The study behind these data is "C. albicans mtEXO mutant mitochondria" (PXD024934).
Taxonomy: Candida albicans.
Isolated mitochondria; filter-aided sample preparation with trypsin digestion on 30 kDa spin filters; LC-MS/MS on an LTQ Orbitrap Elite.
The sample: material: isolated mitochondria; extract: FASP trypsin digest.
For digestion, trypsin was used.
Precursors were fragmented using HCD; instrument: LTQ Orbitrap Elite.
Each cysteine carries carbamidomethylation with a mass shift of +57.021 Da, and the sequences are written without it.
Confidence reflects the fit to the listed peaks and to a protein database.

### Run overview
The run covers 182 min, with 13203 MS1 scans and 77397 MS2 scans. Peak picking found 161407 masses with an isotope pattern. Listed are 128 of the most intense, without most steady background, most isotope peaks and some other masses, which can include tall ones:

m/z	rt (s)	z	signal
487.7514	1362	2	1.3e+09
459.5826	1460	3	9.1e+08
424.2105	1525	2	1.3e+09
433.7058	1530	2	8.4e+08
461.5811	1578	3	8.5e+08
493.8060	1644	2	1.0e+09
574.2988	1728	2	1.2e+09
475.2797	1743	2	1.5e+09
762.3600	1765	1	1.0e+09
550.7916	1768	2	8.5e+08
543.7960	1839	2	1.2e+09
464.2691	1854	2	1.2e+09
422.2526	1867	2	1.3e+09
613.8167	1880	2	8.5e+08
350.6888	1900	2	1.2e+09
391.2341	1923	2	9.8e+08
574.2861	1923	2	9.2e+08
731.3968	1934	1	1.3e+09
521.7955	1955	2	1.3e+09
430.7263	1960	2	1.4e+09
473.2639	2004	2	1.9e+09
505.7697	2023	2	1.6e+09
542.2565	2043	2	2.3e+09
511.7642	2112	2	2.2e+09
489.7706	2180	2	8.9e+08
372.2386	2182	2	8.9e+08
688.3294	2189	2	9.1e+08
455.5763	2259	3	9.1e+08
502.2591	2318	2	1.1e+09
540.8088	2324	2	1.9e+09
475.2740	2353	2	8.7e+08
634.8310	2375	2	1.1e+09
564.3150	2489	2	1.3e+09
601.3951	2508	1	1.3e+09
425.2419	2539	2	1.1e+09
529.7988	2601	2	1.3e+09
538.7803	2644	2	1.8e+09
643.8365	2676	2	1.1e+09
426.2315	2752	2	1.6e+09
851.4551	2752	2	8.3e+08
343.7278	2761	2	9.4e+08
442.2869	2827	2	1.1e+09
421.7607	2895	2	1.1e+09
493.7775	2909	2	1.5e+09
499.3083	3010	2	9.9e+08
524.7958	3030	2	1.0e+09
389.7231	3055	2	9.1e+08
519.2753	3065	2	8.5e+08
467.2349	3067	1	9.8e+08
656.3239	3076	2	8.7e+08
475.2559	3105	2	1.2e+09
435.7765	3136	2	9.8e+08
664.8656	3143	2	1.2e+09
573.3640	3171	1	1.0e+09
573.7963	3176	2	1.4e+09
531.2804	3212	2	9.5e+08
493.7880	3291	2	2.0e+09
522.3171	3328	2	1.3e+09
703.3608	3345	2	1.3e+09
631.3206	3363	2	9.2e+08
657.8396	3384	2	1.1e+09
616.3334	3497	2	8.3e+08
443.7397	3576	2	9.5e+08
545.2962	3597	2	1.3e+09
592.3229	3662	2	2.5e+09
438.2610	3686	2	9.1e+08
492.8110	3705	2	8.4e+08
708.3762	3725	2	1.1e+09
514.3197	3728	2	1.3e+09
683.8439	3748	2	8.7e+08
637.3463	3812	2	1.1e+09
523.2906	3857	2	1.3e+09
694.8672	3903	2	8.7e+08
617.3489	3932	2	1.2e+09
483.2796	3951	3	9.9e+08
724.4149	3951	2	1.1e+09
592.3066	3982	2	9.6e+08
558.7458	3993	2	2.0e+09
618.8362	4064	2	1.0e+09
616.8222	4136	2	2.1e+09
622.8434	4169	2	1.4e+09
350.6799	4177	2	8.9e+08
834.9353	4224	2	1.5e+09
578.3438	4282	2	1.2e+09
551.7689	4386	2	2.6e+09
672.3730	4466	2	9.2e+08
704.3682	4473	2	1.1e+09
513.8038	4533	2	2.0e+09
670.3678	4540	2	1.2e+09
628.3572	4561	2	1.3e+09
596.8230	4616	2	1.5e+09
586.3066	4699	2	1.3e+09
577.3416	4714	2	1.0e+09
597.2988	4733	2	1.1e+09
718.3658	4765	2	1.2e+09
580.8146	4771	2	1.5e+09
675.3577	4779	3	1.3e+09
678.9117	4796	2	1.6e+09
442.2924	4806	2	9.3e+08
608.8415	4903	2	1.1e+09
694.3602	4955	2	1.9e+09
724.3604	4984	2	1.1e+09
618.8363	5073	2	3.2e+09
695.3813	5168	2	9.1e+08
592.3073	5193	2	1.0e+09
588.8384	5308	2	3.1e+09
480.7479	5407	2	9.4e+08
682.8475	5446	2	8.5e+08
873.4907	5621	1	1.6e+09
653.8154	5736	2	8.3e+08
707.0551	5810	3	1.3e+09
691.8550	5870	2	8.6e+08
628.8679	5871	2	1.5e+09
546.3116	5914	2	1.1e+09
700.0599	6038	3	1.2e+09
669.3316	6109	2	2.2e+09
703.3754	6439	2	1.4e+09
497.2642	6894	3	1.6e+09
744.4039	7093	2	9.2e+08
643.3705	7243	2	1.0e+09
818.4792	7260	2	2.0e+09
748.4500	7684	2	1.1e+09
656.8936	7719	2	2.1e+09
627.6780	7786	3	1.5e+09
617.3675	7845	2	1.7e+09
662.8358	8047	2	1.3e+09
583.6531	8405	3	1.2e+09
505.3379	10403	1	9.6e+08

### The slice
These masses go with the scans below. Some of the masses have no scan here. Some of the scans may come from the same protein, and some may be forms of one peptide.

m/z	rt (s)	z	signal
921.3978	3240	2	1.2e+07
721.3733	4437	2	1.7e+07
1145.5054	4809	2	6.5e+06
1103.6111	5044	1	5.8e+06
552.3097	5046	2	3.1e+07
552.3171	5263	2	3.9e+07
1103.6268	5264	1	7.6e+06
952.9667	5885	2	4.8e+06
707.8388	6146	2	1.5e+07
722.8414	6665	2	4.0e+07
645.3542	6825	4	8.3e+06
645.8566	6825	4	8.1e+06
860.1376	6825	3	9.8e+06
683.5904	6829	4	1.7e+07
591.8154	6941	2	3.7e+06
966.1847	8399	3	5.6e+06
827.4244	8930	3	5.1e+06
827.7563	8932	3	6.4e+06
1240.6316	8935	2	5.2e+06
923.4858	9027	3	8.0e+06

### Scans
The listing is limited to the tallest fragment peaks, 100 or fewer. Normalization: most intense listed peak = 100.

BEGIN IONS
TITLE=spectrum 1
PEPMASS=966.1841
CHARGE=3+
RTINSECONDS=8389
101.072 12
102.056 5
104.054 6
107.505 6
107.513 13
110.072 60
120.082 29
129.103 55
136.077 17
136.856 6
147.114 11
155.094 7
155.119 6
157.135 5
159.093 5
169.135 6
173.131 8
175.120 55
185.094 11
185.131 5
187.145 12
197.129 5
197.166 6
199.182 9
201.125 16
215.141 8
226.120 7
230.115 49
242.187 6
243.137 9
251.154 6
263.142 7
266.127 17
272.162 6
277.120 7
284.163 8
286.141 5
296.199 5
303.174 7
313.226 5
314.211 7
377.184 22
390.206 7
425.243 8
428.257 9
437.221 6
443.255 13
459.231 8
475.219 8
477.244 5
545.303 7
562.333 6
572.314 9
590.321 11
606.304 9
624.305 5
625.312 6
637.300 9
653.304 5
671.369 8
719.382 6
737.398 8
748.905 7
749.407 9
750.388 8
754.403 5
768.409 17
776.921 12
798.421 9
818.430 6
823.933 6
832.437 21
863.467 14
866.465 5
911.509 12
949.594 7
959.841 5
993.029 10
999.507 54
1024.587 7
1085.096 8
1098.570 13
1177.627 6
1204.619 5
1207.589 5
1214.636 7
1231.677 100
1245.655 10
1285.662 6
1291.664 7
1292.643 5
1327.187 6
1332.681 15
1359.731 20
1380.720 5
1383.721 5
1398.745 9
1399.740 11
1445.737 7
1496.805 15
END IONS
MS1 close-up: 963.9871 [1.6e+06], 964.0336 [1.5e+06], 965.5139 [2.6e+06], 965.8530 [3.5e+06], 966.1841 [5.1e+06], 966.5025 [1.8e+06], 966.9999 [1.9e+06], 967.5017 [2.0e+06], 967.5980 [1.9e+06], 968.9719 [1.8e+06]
Best match: KLADNGQAILCTIHQPSAILLAEFDR isolated at M+2
ID confidence: 99%
Interpreted peaks: 101.072 [Q immonium] | 102.056 [E immonium] | 110.072 [H immonium] | 120.082 [F immonium] | 157.135 [LA-CO internal] | 175.120 [y1] | 185.094 [PS internal] | 185.131 [LA internal] | 187.145 [TI-CO internal] | 197.129 [TI-H2O internal] | 215.141 [TI internal] | 226.120 [QP internal] | 242.187 [b2] | 251.154 [IH internal] | 263.142 [b5-NH3^2] | 266.127 [HQ internal] | 272.162 [SAI internal] | 277.120 [EF internal] | 296.199 [b3-NH3] | 313.226 [b3] | 428.257 [b4] | 437.221 [y3] | 637.300 [y5] | 671.369 [y12-H2O^2] | 748.905 [y13^2] | 749.407 [y13^2 13C] | 750.388 [y6] | 768.409 [b14^2] | 798.421 [b8] | 823.933 [b15-NH3^2] | 832.437 [b15^2] | 863.467 [y7] | 911.509 [b9] | 959.841 [precursor-NH3^3] | 1024.587 [b10] | 1214.636 [y11-NH3] | 1231.677 [y11] | 1285.662 [b12] | 1291.664 [y23^2] | 1327.187 [y24^2] | 1359.731 [y12] | 1380.720 [b13-H2O] | 1383.721 [y25^2] | 1398.745 [b13] | 1399.740 [b13 13C] | 1496.805 [y13]

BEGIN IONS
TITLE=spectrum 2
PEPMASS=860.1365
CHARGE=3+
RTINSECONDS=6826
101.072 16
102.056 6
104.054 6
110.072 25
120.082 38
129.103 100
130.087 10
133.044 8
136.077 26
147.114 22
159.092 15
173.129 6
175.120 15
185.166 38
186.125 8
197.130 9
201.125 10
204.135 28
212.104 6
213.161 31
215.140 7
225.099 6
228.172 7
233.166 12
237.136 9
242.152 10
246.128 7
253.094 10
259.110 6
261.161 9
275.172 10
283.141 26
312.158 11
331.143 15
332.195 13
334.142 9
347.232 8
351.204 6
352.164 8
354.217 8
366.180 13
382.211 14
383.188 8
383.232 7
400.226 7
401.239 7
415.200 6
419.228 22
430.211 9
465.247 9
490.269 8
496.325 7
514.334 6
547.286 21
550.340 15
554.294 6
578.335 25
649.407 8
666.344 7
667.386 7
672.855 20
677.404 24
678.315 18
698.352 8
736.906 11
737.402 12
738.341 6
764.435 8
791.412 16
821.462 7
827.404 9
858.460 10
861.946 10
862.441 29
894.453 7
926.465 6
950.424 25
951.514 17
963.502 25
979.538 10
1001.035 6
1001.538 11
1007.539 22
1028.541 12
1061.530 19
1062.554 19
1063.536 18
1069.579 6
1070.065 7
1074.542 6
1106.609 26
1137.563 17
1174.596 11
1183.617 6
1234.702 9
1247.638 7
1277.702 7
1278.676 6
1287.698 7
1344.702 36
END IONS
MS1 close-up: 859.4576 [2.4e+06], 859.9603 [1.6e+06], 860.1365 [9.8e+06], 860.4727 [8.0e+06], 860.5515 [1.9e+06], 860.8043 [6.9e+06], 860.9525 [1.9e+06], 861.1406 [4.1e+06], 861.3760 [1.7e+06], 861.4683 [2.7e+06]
Best match: VILDHVSGWVKPGQVTALMGASGAGK
ID confidence: 99%
Interpreted peaks: 101.072 [Q immonium] | 104.054 [M immonium] | 110.072 [H immonium] | 129.103 [y1-H2O] | 130.087 [y1-NH3] | 147.114 [y1] | 159.092 [W immonium] | 173.129 [VT-CO internal] | 185.166 [a2] | 186.125 [y2-H2O] | 201.125 [VT internal] | 204.135 [y2] | 213.161 [b2] | 225.099 [DH-CO internal] | 228.172 [VK internal] | 237.136 [HV internal] | 253.094 [DH internal] | 275.172 [y3] | 283.141 [PGQ internal] | 331.143 [SGW internal] | 332.195 [y4] | 352.164 [DHV internal] | 366.180 [LDH internal] | 382.211 [PGQV internal] | 419.228 [y5] | 430.211 [VSGW internal] | 465.247 [LDHV internal] | 490.269 [y6] | 547.286 [y7] | 550.340 [a5] | 554.294 [PGQVTA internal] | 578.335 [b5] | 649.407 [a6] | 672.855 [y15^2] | 677.404 [b6] | 736.906 [y16^2] | 737.402 [y16^2 13C] | 764.435 [b7] | 791.412 [y9] | 821.462 [b8] | 862.441 [y10] | 951.514 [y20^2] | 963.502 [y11] | 979.538 [a9] | 1001.035 [y21^2] | 1001.538 [y21^2 13C] | 1007.539 [b9] | 1062.554 [y12] | 1069.579 [y22^2] | 1106.609 [b10] | 1183.617 [y24^2] | 1234.702 [b11] | 1247.638 [y14] | 1344.702 [y15]

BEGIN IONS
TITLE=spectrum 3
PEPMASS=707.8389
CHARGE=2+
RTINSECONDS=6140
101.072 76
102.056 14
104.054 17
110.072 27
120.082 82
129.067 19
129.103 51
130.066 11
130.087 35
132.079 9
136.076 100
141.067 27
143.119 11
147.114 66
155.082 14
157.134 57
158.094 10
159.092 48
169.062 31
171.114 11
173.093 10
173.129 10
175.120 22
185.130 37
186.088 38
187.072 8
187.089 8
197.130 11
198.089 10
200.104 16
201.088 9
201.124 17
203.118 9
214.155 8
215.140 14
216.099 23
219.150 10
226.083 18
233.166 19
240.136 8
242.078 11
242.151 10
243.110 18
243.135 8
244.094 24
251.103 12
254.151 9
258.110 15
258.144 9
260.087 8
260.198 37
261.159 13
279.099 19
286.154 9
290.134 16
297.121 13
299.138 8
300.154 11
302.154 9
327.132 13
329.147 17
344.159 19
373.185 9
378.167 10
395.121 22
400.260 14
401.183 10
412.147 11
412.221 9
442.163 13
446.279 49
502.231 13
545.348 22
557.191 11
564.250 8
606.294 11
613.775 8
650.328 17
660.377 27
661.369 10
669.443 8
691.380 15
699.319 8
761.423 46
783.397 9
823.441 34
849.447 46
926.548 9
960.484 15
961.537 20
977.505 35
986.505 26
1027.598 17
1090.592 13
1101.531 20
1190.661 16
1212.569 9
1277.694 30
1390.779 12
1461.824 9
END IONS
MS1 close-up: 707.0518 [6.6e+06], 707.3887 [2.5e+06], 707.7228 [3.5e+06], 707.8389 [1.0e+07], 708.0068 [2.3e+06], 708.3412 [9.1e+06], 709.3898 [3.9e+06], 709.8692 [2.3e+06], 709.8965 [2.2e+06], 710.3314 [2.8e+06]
Best match: ANQDYYDVWLK
ID confidence: 99%
Interpreted peaks: 101.072 [Q immonium] | 129.103 [y1-H2O] | 130.087 [y1-NH3] | 136.076 [Y immonium] | 147.114 [y1] | 158.094 [a2] | 159.092 [W immonium] | 169.062 [b2-NH3] | 186.088 [b2] | 260.198 [y2] | 286.154 [a3] | 297.121 [b3-NH3] | 378.167 [YDV internal] | 401.183 [DVW internal] | 412.147 [b4-NH3] | 412.221 [y6^2] | 442.163 [DYY internal] | 446.279 [y3] | 545.348 [y4] | 557.191 [DYYD internal] | 564.250 [YDVW internal] | 606.294 [y9-H2O^2] | 660.377 [y5] | 823.441 [y6] | 986.505 [y7] | 1101.531 [y8] | 1212.569 [y9-NH3]
Probably co-isolated: IADSGLTALSYTQELRPGVK, 3+, precursor 707.06. Ions: 185.130 [b2] | 400.260 [y4] | 669.443 [y6] | 926.548 [y8] | 1027.598 [y9] | 1190.661 [y10] | 1277.694 [y11] | 1390.779 [y12]

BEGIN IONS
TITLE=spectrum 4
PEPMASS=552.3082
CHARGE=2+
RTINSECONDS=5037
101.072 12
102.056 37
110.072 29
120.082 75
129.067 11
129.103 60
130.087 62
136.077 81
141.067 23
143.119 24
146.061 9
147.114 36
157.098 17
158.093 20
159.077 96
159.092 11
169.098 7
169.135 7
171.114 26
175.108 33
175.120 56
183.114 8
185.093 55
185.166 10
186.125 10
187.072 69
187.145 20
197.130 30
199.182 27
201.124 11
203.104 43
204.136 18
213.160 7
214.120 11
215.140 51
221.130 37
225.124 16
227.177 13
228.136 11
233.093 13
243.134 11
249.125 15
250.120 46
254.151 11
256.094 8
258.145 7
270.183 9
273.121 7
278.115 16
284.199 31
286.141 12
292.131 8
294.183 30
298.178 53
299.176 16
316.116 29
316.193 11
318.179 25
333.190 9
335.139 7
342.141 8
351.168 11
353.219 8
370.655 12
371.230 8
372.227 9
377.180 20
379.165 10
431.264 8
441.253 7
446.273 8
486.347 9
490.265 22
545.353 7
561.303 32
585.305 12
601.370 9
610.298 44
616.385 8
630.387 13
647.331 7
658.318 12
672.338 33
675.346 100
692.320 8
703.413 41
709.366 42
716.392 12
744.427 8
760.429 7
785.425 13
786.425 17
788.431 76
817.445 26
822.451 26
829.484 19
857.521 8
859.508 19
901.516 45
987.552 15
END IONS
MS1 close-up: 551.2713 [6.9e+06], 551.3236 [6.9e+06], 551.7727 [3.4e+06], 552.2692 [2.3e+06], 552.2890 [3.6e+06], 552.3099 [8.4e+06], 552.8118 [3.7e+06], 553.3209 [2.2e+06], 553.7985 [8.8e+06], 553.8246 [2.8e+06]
Best match: TTLLNALSDR
ID confidence: 99%
Interpreted peaks: 158.093 [y1-NH3] | 175.108 [a2] | 175.120 [y1] | 185.093 [b2-H2O] | 203.104 [b2] | 273.121 [y2-NH3] | 298.178 [b3-H2O] | 299.176 [LNA internal] | 316.193 [b3] | 377.180 [y3] | 490.265 [y4] | 561.303 [y5] | 658.318 [y6-NH3] | 675.346 [y6] | 788.431 [y7] | 901.516 [y8]
Probably co-isolated: DAEISSGFFK, 2+, precursor 550.77. Ions: 147.114 [y1] | 187.072 [b2] | 294.183 [y2] | 316.116 [b3] | 441.253 [y3] | 585.305 [y5] | 672.338 [y6] | 785.425 [y7]

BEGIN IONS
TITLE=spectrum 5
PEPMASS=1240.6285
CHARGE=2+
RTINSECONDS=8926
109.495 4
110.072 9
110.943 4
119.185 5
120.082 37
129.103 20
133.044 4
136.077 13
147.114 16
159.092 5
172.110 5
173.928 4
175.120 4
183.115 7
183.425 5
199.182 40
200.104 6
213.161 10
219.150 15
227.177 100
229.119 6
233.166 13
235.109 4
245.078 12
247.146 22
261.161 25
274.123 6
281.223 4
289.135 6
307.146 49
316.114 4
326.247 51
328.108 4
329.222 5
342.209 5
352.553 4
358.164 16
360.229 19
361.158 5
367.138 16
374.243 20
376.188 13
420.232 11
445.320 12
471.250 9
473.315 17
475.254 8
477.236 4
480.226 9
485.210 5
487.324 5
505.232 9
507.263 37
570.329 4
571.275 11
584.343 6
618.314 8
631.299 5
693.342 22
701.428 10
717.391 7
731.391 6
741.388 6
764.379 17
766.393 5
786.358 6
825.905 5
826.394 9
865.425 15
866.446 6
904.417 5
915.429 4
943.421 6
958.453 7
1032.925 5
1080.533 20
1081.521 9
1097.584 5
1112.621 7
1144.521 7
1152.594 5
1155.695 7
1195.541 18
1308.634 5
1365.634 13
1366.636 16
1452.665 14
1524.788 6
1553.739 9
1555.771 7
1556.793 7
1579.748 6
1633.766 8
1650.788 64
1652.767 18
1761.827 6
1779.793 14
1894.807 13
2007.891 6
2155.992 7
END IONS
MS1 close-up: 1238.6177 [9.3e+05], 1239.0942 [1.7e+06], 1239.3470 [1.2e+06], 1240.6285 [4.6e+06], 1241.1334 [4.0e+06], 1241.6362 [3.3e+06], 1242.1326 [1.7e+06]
Best match: LLVFLDEPTSGLDSQTAWSICK
ID confidence: 99%
Interpreted peaks: 120.082 [F immonium] | 129.103 [y1-H2O] | 133.044 [C(cam) immonium] | 147.114 [y1] | 159.092 [W immonium] | 199.182 [a2] | 213.161 [LV internal] | 219.150 [VF-CO internal] | 227.177 [b2] | 229.119 [LD internal] | 233.166 [FL-CO internal] | 245.078 [DE internal] | 247.146 [VF internal] | 261.161 [FL internal] | 274.123 [IC internal] | 289.135 [y2-H2O] | 307.146 [y2] | 326.247 [b3] | 358.164 [LDE internal] | 360.229 [LVF internal] | 361.158 [SIC internal] | 376.188 [FLD internal] | 420.232 [y3] | 445.320 [a4] | 473.315 [b4] | 475.254 [VFLD internal] | 505.232 [FLDE internal] | 507.263 [y4] | 571.275 [PTSGLD internal] | 693.342 [y5] | 701.428 [b6] | 764.379 [y6] | 825.905 [y15^2] | 865.425 [y7] | 1080.533 [y9] | 1097.584 [b10-H2O] | 1195.541 [y10] | 1308.634 [y11] | 1553.739 [y14] | 1633.766 [y15-NH3] | 1650.788 [y15] | 1761.827 [y16-H2O]

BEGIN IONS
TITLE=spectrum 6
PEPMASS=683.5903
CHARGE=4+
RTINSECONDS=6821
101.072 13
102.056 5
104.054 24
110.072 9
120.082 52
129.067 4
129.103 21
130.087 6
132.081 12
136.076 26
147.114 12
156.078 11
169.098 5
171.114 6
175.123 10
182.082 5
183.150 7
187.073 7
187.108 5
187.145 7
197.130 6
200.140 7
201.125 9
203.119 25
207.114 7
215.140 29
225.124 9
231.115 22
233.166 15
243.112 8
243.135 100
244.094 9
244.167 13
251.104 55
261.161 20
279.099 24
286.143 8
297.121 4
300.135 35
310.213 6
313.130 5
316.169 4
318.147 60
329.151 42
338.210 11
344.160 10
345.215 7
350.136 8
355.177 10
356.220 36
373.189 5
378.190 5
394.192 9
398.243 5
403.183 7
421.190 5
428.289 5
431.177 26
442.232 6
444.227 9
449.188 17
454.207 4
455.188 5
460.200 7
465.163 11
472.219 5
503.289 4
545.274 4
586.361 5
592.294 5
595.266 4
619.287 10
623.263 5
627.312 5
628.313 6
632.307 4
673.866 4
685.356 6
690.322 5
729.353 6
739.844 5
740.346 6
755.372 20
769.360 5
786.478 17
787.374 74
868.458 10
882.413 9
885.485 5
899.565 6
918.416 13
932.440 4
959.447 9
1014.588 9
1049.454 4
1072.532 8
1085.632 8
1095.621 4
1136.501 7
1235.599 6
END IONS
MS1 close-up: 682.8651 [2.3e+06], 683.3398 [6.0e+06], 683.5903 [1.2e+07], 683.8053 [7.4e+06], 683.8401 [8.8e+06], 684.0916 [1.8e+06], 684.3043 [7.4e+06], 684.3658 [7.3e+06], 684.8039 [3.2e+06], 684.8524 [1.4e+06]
Best match: KSPEGQQIVADVDQYLTEHSSAAEK isolated at M+1
ID confidence: 90%
Interpreted peaks: 101.072 [Q immonium] | 102.056 [E immonium] | 110.072 [H immonium] | 129.103 [y1-H2O] | 130.087 [y1-NH3] | 136.076 [Y immonium] | 147.114 [y1] | 378.190 [b7^2] | 421.190 [y8-NH3^2] | 442.232 [b4] | 592.294 [y6] | 627.312 [b6] | 628.313 [b6 13C] | 729.353 [y7] | 739.844 [y13^2] | 740.346 [y13^2 13C] | 755.372 [b7] | 868.458 [b8] | 882.413 [y16^2] | 959.447 [y9] | 1072.532 [y10] | 1235.599 [y11]

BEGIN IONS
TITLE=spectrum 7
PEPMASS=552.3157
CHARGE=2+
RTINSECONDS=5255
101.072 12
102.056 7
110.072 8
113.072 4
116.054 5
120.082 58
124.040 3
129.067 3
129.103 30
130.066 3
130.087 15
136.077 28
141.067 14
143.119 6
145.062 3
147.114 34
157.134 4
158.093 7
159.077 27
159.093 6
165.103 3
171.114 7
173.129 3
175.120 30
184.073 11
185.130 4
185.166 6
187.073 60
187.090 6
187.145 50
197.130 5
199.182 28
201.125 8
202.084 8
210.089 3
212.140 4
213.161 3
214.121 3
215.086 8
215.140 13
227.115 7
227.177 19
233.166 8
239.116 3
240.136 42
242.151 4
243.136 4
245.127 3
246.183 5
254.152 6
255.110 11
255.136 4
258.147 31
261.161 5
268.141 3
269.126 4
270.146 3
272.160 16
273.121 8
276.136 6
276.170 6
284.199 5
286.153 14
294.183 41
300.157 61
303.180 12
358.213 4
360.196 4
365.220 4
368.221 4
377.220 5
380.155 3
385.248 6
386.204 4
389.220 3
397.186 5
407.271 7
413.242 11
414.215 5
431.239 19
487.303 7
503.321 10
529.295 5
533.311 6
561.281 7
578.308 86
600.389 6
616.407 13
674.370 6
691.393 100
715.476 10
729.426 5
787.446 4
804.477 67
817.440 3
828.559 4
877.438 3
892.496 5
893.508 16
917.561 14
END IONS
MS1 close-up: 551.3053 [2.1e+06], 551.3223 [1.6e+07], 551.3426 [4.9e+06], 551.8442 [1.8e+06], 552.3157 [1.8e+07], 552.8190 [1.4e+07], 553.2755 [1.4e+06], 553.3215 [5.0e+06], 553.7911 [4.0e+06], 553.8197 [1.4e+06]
Best match: GEILLFQQR
ID confidence: 99%
Interpreted peaks: 101.072 [Q immonium] | 102.056 [E immonium] | 120.082 [F immonium] | 158.093 [y1-NH3] | 159.077 [a2] | 175.120 [y1] | 187.073 [b2] | 199.182 [IL-CO internal] | 215.140 [EI-CO internal] | 227.177 [IL internal] | 233.166 [LF-CO internal] | 243.136 [EI internal] | 261.161 [LF internal] | 272.160 [a3] | 276.136 [FQ internal] | 286.153 [y2-NH3] | 300.157 [b3] | 303.180 [y2] | 385.248 [a4] | 389.220 [LFQ internal] | 413.242 [b4] | 414.215 [y3-NH3] | 431.239 [y3] | 561.281 [y4-NH3] | 578.308 [y4] | 674.370 [y5-NH3] | 691.393 [y5] | 787.446 [y6-NH3] | 804.477 [y6] | 917.561 [y7]
Probably co-isolated: GGSALVLGSIVK, 2+, precursor 550.84. Ions: 147.114 [y1] | 202.084 [b3] | 246.183 [y2] | 273.121 [b4] | 386.204 [b5] | 503.321 [y5] | 616.407 [y6] | 715.476 [y7] | 828.559 [y8]

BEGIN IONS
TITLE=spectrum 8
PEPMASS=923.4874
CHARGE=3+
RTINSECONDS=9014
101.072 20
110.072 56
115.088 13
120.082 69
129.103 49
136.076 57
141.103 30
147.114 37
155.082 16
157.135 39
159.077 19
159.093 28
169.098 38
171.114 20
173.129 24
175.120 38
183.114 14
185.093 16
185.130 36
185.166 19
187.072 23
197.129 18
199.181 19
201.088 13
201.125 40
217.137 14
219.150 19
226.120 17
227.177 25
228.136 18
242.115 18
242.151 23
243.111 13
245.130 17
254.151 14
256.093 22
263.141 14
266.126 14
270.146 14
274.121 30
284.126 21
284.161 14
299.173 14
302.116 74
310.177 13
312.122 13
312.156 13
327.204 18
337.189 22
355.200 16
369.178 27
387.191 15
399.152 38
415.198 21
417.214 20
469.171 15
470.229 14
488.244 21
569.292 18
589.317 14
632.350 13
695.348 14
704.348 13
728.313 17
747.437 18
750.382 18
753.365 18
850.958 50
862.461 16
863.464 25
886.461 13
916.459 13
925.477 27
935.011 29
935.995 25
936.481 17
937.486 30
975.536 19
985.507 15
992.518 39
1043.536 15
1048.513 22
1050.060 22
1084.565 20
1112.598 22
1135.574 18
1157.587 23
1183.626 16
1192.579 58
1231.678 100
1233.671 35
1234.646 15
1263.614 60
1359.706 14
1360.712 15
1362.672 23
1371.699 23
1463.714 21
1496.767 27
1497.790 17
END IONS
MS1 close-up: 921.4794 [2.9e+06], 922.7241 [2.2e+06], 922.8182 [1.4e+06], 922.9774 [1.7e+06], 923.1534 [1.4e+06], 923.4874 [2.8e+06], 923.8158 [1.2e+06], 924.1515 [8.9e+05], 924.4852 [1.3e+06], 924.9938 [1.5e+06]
Best match: LADNGQAILCTIHQPSAILLAEFDR isolated at M+2
ID confidence: 75%
Other possibilities: LADN(deam)GQAILCTIHQPSAILLAEFDR isolated at M+1 [10%]
Interpreted peaks, assuming the first: 101.072 [Q immonium] | 110.072 [H immonium] | 120.082 [F immonium] | 157.135 [a2] | 175.120 [y1] | 185.130 [b2] | 695.348 [b13-H2O^2] | 704.348 [b13^2] | 750.382 [y6] | 863.464 [y7] | 935.995 [y16^2] | 992.518 [y17^2] | 1084.565 [y19^2] | 1231.678 [y11] | 1359.706 [y12] | 1360.712 [y12 13C] | 1496.767 [y13]

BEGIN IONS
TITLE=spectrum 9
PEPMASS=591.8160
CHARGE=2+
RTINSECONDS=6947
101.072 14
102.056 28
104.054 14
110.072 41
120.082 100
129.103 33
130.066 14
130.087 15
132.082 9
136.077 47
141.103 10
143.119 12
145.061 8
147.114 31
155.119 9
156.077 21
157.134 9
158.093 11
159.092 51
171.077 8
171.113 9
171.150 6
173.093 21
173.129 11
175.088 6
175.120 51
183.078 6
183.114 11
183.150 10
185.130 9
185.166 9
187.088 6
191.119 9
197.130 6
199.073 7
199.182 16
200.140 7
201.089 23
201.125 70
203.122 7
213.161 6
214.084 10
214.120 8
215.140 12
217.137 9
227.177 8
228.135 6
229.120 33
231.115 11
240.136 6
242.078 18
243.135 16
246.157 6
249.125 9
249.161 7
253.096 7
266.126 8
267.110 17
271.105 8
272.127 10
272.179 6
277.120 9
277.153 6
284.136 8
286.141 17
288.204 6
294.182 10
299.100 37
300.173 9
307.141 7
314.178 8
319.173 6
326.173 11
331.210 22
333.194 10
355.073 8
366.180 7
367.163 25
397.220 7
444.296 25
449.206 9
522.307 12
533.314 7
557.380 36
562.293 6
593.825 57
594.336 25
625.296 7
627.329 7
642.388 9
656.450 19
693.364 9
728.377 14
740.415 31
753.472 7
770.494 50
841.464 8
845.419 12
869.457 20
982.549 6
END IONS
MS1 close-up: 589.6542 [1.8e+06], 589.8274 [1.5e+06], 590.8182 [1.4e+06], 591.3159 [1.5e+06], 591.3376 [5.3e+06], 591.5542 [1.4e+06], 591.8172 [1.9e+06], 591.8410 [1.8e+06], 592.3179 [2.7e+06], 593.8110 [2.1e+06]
Best match: EALEFAAYLR
ID confidence: 85%
Interpreted peaks: 102.056 [a1] | 120.082 [F immonium] | 136.077 [Y immonium] | 158.093 [y1-NH3] | 173.093 [a2] | 175.120 [y1] | 183.078 [b2-H2O] | 201.089 [b2] | 288.204 [y2] | 522.307 [y4] | 740.415 [y6] | 869.457 [y7] | 982.549 [y8]

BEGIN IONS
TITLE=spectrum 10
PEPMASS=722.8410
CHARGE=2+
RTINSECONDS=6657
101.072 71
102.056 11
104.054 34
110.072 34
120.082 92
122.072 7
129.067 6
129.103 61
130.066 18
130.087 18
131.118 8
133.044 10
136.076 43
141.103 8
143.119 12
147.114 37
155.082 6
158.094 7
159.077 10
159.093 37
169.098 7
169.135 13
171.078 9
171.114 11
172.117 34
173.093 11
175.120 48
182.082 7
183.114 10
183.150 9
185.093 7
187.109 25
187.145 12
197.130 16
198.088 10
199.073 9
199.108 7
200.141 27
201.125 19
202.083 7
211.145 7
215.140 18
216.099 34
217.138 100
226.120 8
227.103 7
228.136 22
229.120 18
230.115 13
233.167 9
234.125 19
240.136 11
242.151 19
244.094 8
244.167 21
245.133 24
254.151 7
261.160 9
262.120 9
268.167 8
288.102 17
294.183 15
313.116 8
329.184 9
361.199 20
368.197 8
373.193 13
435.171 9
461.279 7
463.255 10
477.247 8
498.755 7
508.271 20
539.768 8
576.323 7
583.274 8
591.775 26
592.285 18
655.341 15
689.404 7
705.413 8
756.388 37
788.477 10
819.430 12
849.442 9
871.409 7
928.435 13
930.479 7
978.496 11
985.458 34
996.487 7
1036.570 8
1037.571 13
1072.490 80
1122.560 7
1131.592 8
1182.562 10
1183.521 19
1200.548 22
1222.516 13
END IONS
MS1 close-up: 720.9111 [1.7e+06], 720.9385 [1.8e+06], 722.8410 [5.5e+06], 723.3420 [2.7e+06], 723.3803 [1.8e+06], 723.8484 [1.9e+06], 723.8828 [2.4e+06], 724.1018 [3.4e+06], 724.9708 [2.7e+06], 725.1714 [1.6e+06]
Best match: MLQSGGDTFFWR
ID confidence: 99%
Interpreted peaks: 101.072 [Q immonium] | 104.054 [M immonium] | 120.082 [F immonium] | 158.094 [y1-NH3] | 159.093 [W immonium] | 175.120 [y1] | 202.083 [SGG internal] | 217.138 [a2] | 245.133 [b2] | 329.184 [LQS internal] | 361.199 [y2] | 373.193 [b3] | 508.271 [y3] | 591.775 [y10-H2O^2] | 655.341 [y4] | 756.388 [y5] | 871.409 [y6] | 928.435 [y7] | 985.458 [y8] | 1072.490 [y9] | 1183.521 [y10-NH3] | 1200.548 [y10]

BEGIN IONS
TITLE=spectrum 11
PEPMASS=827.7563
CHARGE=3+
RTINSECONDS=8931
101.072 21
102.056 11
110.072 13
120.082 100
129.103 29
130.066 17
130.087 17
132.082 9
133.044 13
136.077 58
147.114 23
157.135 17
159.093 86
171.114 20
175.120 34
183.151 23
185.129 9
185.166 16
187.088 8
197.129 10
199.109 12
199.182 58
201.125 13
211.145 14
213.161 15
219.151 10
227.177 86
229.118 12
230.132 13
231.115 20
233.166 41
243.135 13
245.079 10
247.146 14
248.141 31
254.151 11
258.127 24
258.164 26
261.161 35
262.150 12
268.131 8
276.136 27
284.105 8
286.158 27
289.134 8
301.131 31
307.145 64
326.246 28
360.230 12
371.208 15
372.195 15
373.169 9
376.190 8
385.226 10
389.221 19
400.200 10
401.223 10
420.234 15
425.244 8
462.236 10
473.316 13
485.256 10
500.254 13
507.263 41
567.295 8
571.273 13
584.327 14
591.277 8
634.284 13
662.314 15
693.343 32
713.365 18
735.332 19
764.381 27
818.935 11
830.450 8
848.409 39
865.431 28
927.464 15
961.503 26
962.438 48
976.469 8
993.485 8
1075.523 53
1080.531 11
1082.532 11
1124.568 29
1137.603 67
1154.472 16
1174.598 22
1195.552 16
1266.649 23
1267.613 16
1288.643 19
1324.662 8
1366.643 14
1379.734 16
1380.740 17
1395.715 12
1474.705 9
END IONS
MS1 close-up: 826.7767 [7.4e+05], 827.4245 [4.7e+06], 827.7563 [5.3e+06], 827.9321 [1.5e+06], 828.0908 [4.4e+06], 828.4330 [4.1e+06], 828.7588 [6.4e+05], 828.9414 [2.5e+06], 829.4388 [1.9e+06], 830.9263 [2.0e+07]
Best match: LLVFLDEPTSGLDSQTAWSICK isolated at M+1
ID confidence: 99%
Interpreted peaks: 101.072 [Q immonium] | 102.056 [E immonium] | 120.082 [F immonium] | 129.103 [y1-H2O] | 130.087 [y1-NH3] | 133.044 [C(cam) immonium] | 147.114 [y1] | 159.093 [W immonium] | 199.182 [a2] | 227.177 [b2] | 289.134 [y2-H2O] | 307.145 [y2] | 326.246 [b3] | 360.230 [LVF internal] | 376.190 [FLD internal] | 420.234 [y3] | 473.316 [b4] | 507.263 [y4] | 571.273 [PTSGLD internal] | 693.343 [y5] | 764.381 [y6] | 848.409 [y7-NH3] | 865.431 [y7] | 976.469 [y8-NH3] | 993.485 [y8] | 1080.531 [y9] | 1195.552 [y10]

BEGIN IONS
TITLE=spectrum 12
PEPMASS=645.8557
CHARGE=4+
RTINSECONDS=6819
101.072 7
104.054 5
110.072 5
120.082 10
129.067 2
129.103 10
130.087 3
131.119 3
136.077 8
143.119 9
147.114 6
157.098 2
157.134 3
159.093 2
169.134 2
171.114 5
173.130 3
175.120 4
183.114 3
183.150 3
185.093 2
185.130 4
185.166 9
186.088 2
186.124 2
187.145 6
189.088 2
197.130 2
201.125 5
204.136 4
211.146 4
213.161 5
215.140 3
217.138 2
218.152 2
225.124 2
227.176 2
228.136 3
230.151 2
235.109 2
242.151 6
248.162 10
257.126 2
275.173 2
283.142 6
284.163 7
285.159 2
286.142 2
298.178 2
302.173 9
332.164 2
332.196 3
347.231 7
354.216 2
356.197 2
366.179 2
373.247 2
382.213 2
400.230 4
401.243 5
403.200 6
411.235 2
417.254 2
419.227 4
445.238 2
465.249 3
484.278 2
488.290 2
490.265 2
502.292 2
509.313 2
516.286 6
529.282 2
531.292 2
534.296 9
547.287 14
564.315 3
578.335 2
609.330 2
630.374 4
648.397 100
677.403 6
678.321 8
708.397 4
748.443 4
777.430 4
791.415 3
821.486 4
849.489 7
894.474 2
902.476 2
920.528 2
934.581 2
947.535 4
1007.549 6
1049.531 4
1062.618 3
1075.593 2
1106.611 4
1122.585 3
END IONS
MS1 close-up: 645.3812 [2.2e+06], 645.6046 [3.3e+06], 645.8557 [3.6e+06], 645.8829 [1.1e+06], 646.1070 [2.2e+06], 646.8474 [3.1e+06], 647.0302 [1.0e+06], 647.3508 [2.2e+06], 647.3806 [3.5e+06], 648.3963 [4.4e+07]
Best match: VILDHVSGWVKPGQVTALMGASGAGK isolated at M+2
ID confidence: 98%
Interpreted peaks: 101.072 [Q immonium] | 104.054 [M immonium] | 110.072 [H immonium] | 129.103 [y1-H2O] | 130.087 [y1-NH3] | 147.114 [y1] | 159.093 [W immonium] | 185.166 [a2] | 186.088 [GAG internal] | 186.124 [y2-H2O] | 204.136 [y2] | 213.161 [b2] | 275.173 [y3] | 283.142 [PGQ internal] | 285.159 [GQV internal] | 332.196 [y4] | 366.179 [LDH internal] | 382.213 [PGQV internal] | 411.235 [b8^2] | 419.227 [y5] | 465.249 [LDHV internal] | 490.265 [y6] | 529.282 [y7-H2O] | 547.287 [y7] | 578.335 [b5] | 677.403 [b6] | 678.321 [y8] | 777.430 [y17-H2O^2] | 791.415 [y9] | 1007.549 [b9] | 1106.611 [b10]

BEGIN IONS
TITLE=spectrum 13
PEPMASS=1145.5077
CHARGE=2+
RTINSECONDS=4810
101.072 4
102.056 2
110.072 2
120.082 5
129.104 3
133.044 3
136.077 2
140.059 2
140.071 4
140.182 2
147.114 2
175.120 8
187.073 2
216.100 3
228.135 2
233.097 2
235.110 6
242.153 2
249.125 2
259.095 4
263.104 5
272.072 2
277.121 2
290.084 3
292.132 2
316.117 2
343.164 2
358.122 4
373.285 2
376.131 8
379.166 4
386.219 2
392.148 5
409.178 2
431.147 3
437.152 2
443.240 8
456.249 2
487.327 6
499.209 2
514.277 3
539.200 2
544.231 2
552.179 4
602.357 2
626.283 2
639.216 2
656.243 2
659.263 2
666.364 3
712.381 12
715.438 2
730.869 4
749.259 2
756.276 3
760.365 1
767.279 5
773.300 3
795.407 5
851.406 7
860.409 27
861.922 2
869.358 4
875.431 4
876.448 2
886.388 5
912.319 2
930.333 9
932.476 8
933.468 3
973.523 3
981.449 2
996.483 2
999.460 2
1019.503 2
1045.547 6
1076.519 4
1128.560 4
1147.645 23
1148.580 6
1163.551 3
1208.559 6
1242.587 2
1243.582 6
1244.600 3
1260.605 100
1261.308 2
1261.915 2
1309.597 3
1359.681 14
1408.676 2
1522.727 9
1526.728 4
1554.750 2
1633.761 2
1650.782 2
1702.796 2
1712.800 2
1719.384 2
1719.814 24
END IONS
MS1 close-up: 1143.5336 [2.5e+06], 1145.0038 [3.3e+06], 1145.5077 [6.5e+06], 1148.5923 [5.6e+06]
Best match: DFECSQYVPSGGSYPTAGPNR isolated at M+1
ID confidence: 99%
Interpreted peaks: 101.072 [Q immonium] | 102.056 [E immonium] | 120.082 [F immonium] | 133.044 [C(cam) immonium] | 136.077 [Y immonium] | 175.120 [y1] | 216.100 [SQ internal] | 235.110 [a2] | 249.125 [FE-CO internal] | 263.104 [b2] | 272.072 [EC-H2O internal] | 277.121 [FE internal] | 290.084 [EC internal] | 292.132 [QY internal] | 358.122 [CSQ-H2O internal] | 376.131 [CSQ internal] | 379.166 [SQY internal] | 386.219 [y3] | 392.148 [b3] | 437.152 [FEC internal] | 443.240 [y4] | 514.277 [y5] | 539.200 [CSQY internal] | 552.179 [b4] | 639.216 [b5] | 712.381 [y7] | 749.259 [b6-H2O] | 767.279 [b6] | 860.409 [y17-H2O^2] | 875.431 [y8] | 912.319 [b7-H2O] | 930.333 [b7] | 1019.503 [y10] | 1076.519 [y11] | 1163.551 [y12] | 1242.587 [y13-H2O] | 1243.582 [y13-NH3] | 1260.605 [y13] | 1359.681 [y14] | 1522.727 [y15] | 1633.761 [y16-NH3] | 1650.782 [y16] | 1719.814 [y17-H2O]

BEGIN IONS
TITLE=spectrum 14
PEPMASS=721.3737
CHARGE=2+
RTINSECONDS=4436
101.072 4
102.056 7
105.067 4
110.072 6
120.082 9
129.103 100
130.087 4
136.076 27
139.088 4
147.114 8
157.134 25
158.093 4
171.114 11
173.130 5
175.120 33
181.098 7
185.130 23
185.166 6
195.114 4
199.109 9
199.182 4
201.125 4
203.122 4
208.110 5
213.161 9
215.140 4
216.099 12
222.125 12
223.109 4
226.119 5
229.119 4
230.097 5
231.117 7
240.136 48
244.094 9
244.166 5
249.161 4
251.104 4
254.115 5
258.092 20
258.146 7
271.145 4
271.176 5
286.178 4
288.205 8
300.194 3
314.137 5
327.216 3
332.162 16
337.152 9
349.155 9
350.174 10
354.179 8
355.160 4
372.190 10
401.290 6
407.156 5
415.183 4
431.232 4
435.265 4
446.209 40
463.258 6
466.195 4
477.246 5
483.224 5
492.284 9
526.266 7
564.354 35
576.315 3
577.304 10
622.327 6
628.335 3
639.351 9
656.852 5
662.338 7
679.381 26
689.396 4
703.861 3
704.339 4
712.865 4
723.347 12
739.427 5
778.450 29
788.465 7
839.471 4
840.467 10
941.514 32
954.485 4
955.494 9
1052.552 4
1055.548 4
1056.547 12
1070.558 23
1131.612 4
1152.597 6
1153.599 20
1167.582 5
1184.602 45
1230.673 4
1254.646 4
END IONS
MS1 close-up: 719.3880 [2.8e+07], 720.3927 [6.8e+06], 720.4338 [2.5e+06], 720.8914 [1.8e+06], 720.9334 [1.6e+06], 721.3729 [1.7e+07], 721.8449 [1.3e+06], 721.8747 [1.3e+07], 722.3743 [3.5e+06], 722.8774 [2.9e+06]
Best match: EKNEYVDYIIR
ID confidence: 99%
Interpreted peaks: 102.056 [a1] | 136.076 [Y immonium] | 158.093 [y1-NH3] | 175.120 [y1] | 240.136 [b2-H2O] | 258.146 [b2] | 271.176 [y2-NH3] | 288.205 [y2] | 354.179 [b3-H2O] | 355.160 [b3-NH3] | 372.190 [b3] | 401.290 [y3] | 407.156 [NEY internal] | 483.224 [b4-H2O] | 564.354 [y4] | 656.852 [y10^2] | 679.381 [y5] | 712.865 [precursor-NH3^2] | 778.450 [y6] | 941.514 [y7] | 1052.552 [y8-H2O] | 1070.558 [y8] | 1167.582 [y9-NH3] | 1184.602 [y9]

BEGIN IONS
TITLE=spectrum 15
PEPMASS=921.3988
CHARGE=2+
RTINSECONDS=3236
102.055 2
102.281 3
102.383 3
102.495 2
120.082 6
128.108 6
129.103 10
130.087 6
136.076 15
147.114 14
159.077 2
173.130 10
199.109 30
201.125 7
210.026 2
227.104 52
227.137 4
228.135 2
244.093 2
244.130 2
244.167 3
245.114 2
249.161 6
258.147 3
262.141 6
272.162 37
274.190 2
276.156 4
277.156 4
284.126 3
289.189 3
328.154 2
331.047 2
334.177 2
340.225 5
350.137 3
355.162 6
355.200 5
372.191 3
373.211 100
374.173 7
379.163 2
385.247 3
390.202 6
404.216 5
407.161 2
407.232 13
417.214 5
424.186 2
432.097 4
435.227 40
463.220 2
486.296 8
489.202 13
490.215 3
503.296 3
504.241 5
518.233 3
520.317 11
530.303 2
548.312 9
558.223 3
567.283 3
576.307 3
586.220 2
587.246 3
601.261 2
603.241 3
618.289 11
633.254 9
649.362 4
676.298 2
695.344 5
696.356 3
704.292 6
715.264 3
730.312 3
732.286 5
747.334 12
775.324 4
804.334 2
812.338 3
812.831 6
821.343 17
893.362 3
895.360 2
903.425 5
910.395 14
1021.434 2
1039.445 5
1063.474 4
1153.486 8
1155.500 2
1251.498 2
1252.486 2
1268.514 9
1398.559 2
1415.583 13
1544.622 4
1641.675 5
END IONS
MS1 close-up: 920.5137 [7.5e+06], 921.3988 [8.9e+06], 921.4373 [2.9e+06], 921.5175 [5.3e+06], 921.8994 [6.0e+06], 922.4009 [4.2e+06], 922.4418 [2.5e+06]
Best match: VTPEFDNEYENNQDK
ID confidence: 99%
Interpreted peaks: 102.055 [E immonium] | 120.082 [F immonium] | 129.103 [y1-H2O] | 130.087 [y1-NH3] | 136.076 [Y immonium] | 147.114 [y1] | 173.130 [a2] | 201.125 [b2] | 244.130 [y2-H2O] | 245.114 [y2-NH3] | 262.141 [y2] | 328.154 [TPE internal] | 372.191 [y3-H2O] | 374.173 [PEF internal] | 390.202 [y3] | 407.161 [NEY internal] | 489.202 [PEFD internal] | 504.241 [y4] | 601.261 [y5-NH3] | 618.289 [y5] | 730.312 [y6-NH3] | 732.286 [PEFDNE internal] | 747.334 [y6] | 812.338 [y13-H2O^2] | 812.831 [y13-NH3^2] | 821.343 [y13^2] | 893.362 [y7-NH3] | 910.395 [y7] | 1021.434 [y8-H2O] | 1039.445 [y8] | 1153.486 [y9] | 1251.498 [y10-NH3] | 1268.514 [y10] | 1398.559 [y11-NH3] | 1415.583 [y11] | 1544.622 [y12] | 1641.675 [y13]

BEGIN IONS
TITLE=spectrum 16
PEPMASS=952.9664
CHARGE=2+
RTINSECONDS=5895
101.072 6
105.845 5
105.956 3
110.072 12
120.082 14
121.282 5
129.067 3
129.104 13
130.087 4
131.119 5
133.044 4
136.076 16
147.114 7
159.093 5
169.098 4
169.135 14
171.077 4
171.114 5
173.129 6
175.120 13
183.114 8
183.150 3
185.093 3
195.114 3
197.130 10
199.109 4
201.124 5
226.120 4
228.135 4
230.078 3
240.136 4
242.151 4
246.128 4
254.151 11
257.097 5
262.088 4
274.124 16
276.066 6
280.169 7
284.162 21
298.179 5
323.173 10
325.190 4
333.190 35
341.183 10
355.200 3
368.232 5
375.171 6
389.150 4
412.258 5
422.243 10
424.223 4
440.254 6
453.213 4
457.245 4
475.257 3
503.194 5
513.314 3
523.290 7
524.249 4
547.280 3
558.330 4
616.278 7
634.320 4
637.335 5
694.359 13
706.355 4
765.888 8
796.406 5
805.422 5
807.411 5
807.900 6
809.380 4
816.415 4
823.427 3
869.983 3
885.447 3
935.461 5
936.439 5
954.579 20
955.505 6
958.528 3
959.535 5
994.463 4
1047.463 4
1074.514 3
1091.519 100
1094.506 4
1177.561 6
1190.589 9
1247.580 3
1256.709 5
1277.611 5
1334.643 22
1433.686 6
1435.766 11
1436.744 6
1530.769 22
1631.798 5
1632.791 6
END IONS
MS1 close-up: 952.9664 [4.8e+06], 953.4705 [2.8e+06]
Best match: ICTPVGSVPGQDFVDGTR
ID confidence: 99%
Interpreted peaks: 101.072 [Q immonium] | 120.082 [F immonium] | 133.044 [C(cam) immonium] | 169.135 [PV-CO internal] | 171.114 [TP-CO internal] | 175.120 [y1] | 197.130 [PV internal] | 199.109 [TP internal] | 246.128 [a2] | 254.151 [PVG internal] | 262.088 [CT internal] | 274.124 [b2] | 280.169 [TPV-H2O internal] | 284.162 [SVP internal] | 298.179 [TPV internal] | 333.190 [y3] | 341.183 [PVGS internal] | 355.200 [TPVG internal] | 375.171 [b3] | 440.254 [PVGSV internal] | 547.280 [y5] | 694.359 [y6] | 765.888 [y15^2] | 796.406 [b8-H2O] | 807.411 [y16-H2O^2] | 807.900 [y16-NH3^2] | 809.380 [y7] | 816.415 [y16^2] | 994.463 [y9] | 1091.519 [y10] | 1190.589 [y11] | 1277.611 [y12] | 1334.643 [y13] | 1530.769 [y15] | 1631.798 [y16] | 1632.791 [y16 13C]

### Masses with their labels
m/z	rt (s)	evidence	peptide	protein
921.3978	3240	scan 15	VTPEFDNEYENNQDK	CDR4
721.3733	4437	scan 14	EKNEYVDYIIR	CDR4
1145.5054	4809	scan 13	DFECSQYVPSGGSYPTAGPNR isolated at M+1	CDR4
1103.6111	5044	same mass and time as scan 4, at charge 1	TTLLNALSDR	CDR4
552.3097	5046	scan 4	TTLLNALSDR	CDR4
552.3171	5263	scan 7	GEILLFQQR	CDR4
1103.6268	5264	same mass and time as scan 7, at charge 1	GEILLFQQR	CDR4
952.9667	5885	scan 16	ICTPVGSVPGQDFVDGTR	CDR4
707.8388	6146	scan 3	ANQDYYDVWLK	CDR4
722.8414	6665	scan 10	MLQSGGDTFFWR	CDR4
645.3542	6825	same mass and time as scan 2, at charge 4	VILDHVSGWVKPGQVTALMGASGAGK	CDR4
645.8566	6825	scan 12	VILDHVSGWVKPGQVTALMGASGAGK isolated at M+2	CDR4
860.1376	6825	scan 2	VILDHVSGWVKPGQVTALMGASGAGK	CDR4
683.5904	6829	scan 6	KSPEGQQIVADVDQYLTEHSSAAEK isolated at M+1	CDR4
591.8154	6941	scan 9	EALEFAAYLR	CDR4
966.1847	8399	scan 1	KLADNGQAILCTIHQPSAILLAEFDR isolated at M+2	CDR4
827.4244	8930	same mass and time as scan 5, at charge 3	LLVFLDEPTSGLDSQTAWSICK	CDR4 (or a close relative)
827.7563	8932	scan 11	LLVFLDEPTSGLDSQTAWSICK isolated at M+1	CDR4 (or a close relative)
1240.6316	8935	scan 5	LLVFLDEPTSGLDSQTAWSICK	CDR4 (or a close relative)
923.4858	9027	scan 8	LADNGQAILCTIHQPSAILLAEFDR isolated at M+2 (uncertain)	CDR4

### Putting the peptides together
- Scans 1, 2, 3, 4, 5, 6, 7, 8, 9, 10, 11, 12, 13, 14, 15 and 16: 14 peptides of ABC transporter CDR4 (CDR4, O74676). These scans cover residues 447-471, 712-750, 795-803, 823-849, 863-898, 941-950, 959-969, 1008-1029, 1033-1058 and 1115-1125 of its 1490 residues. 1 of the peptides could also come from a close relative.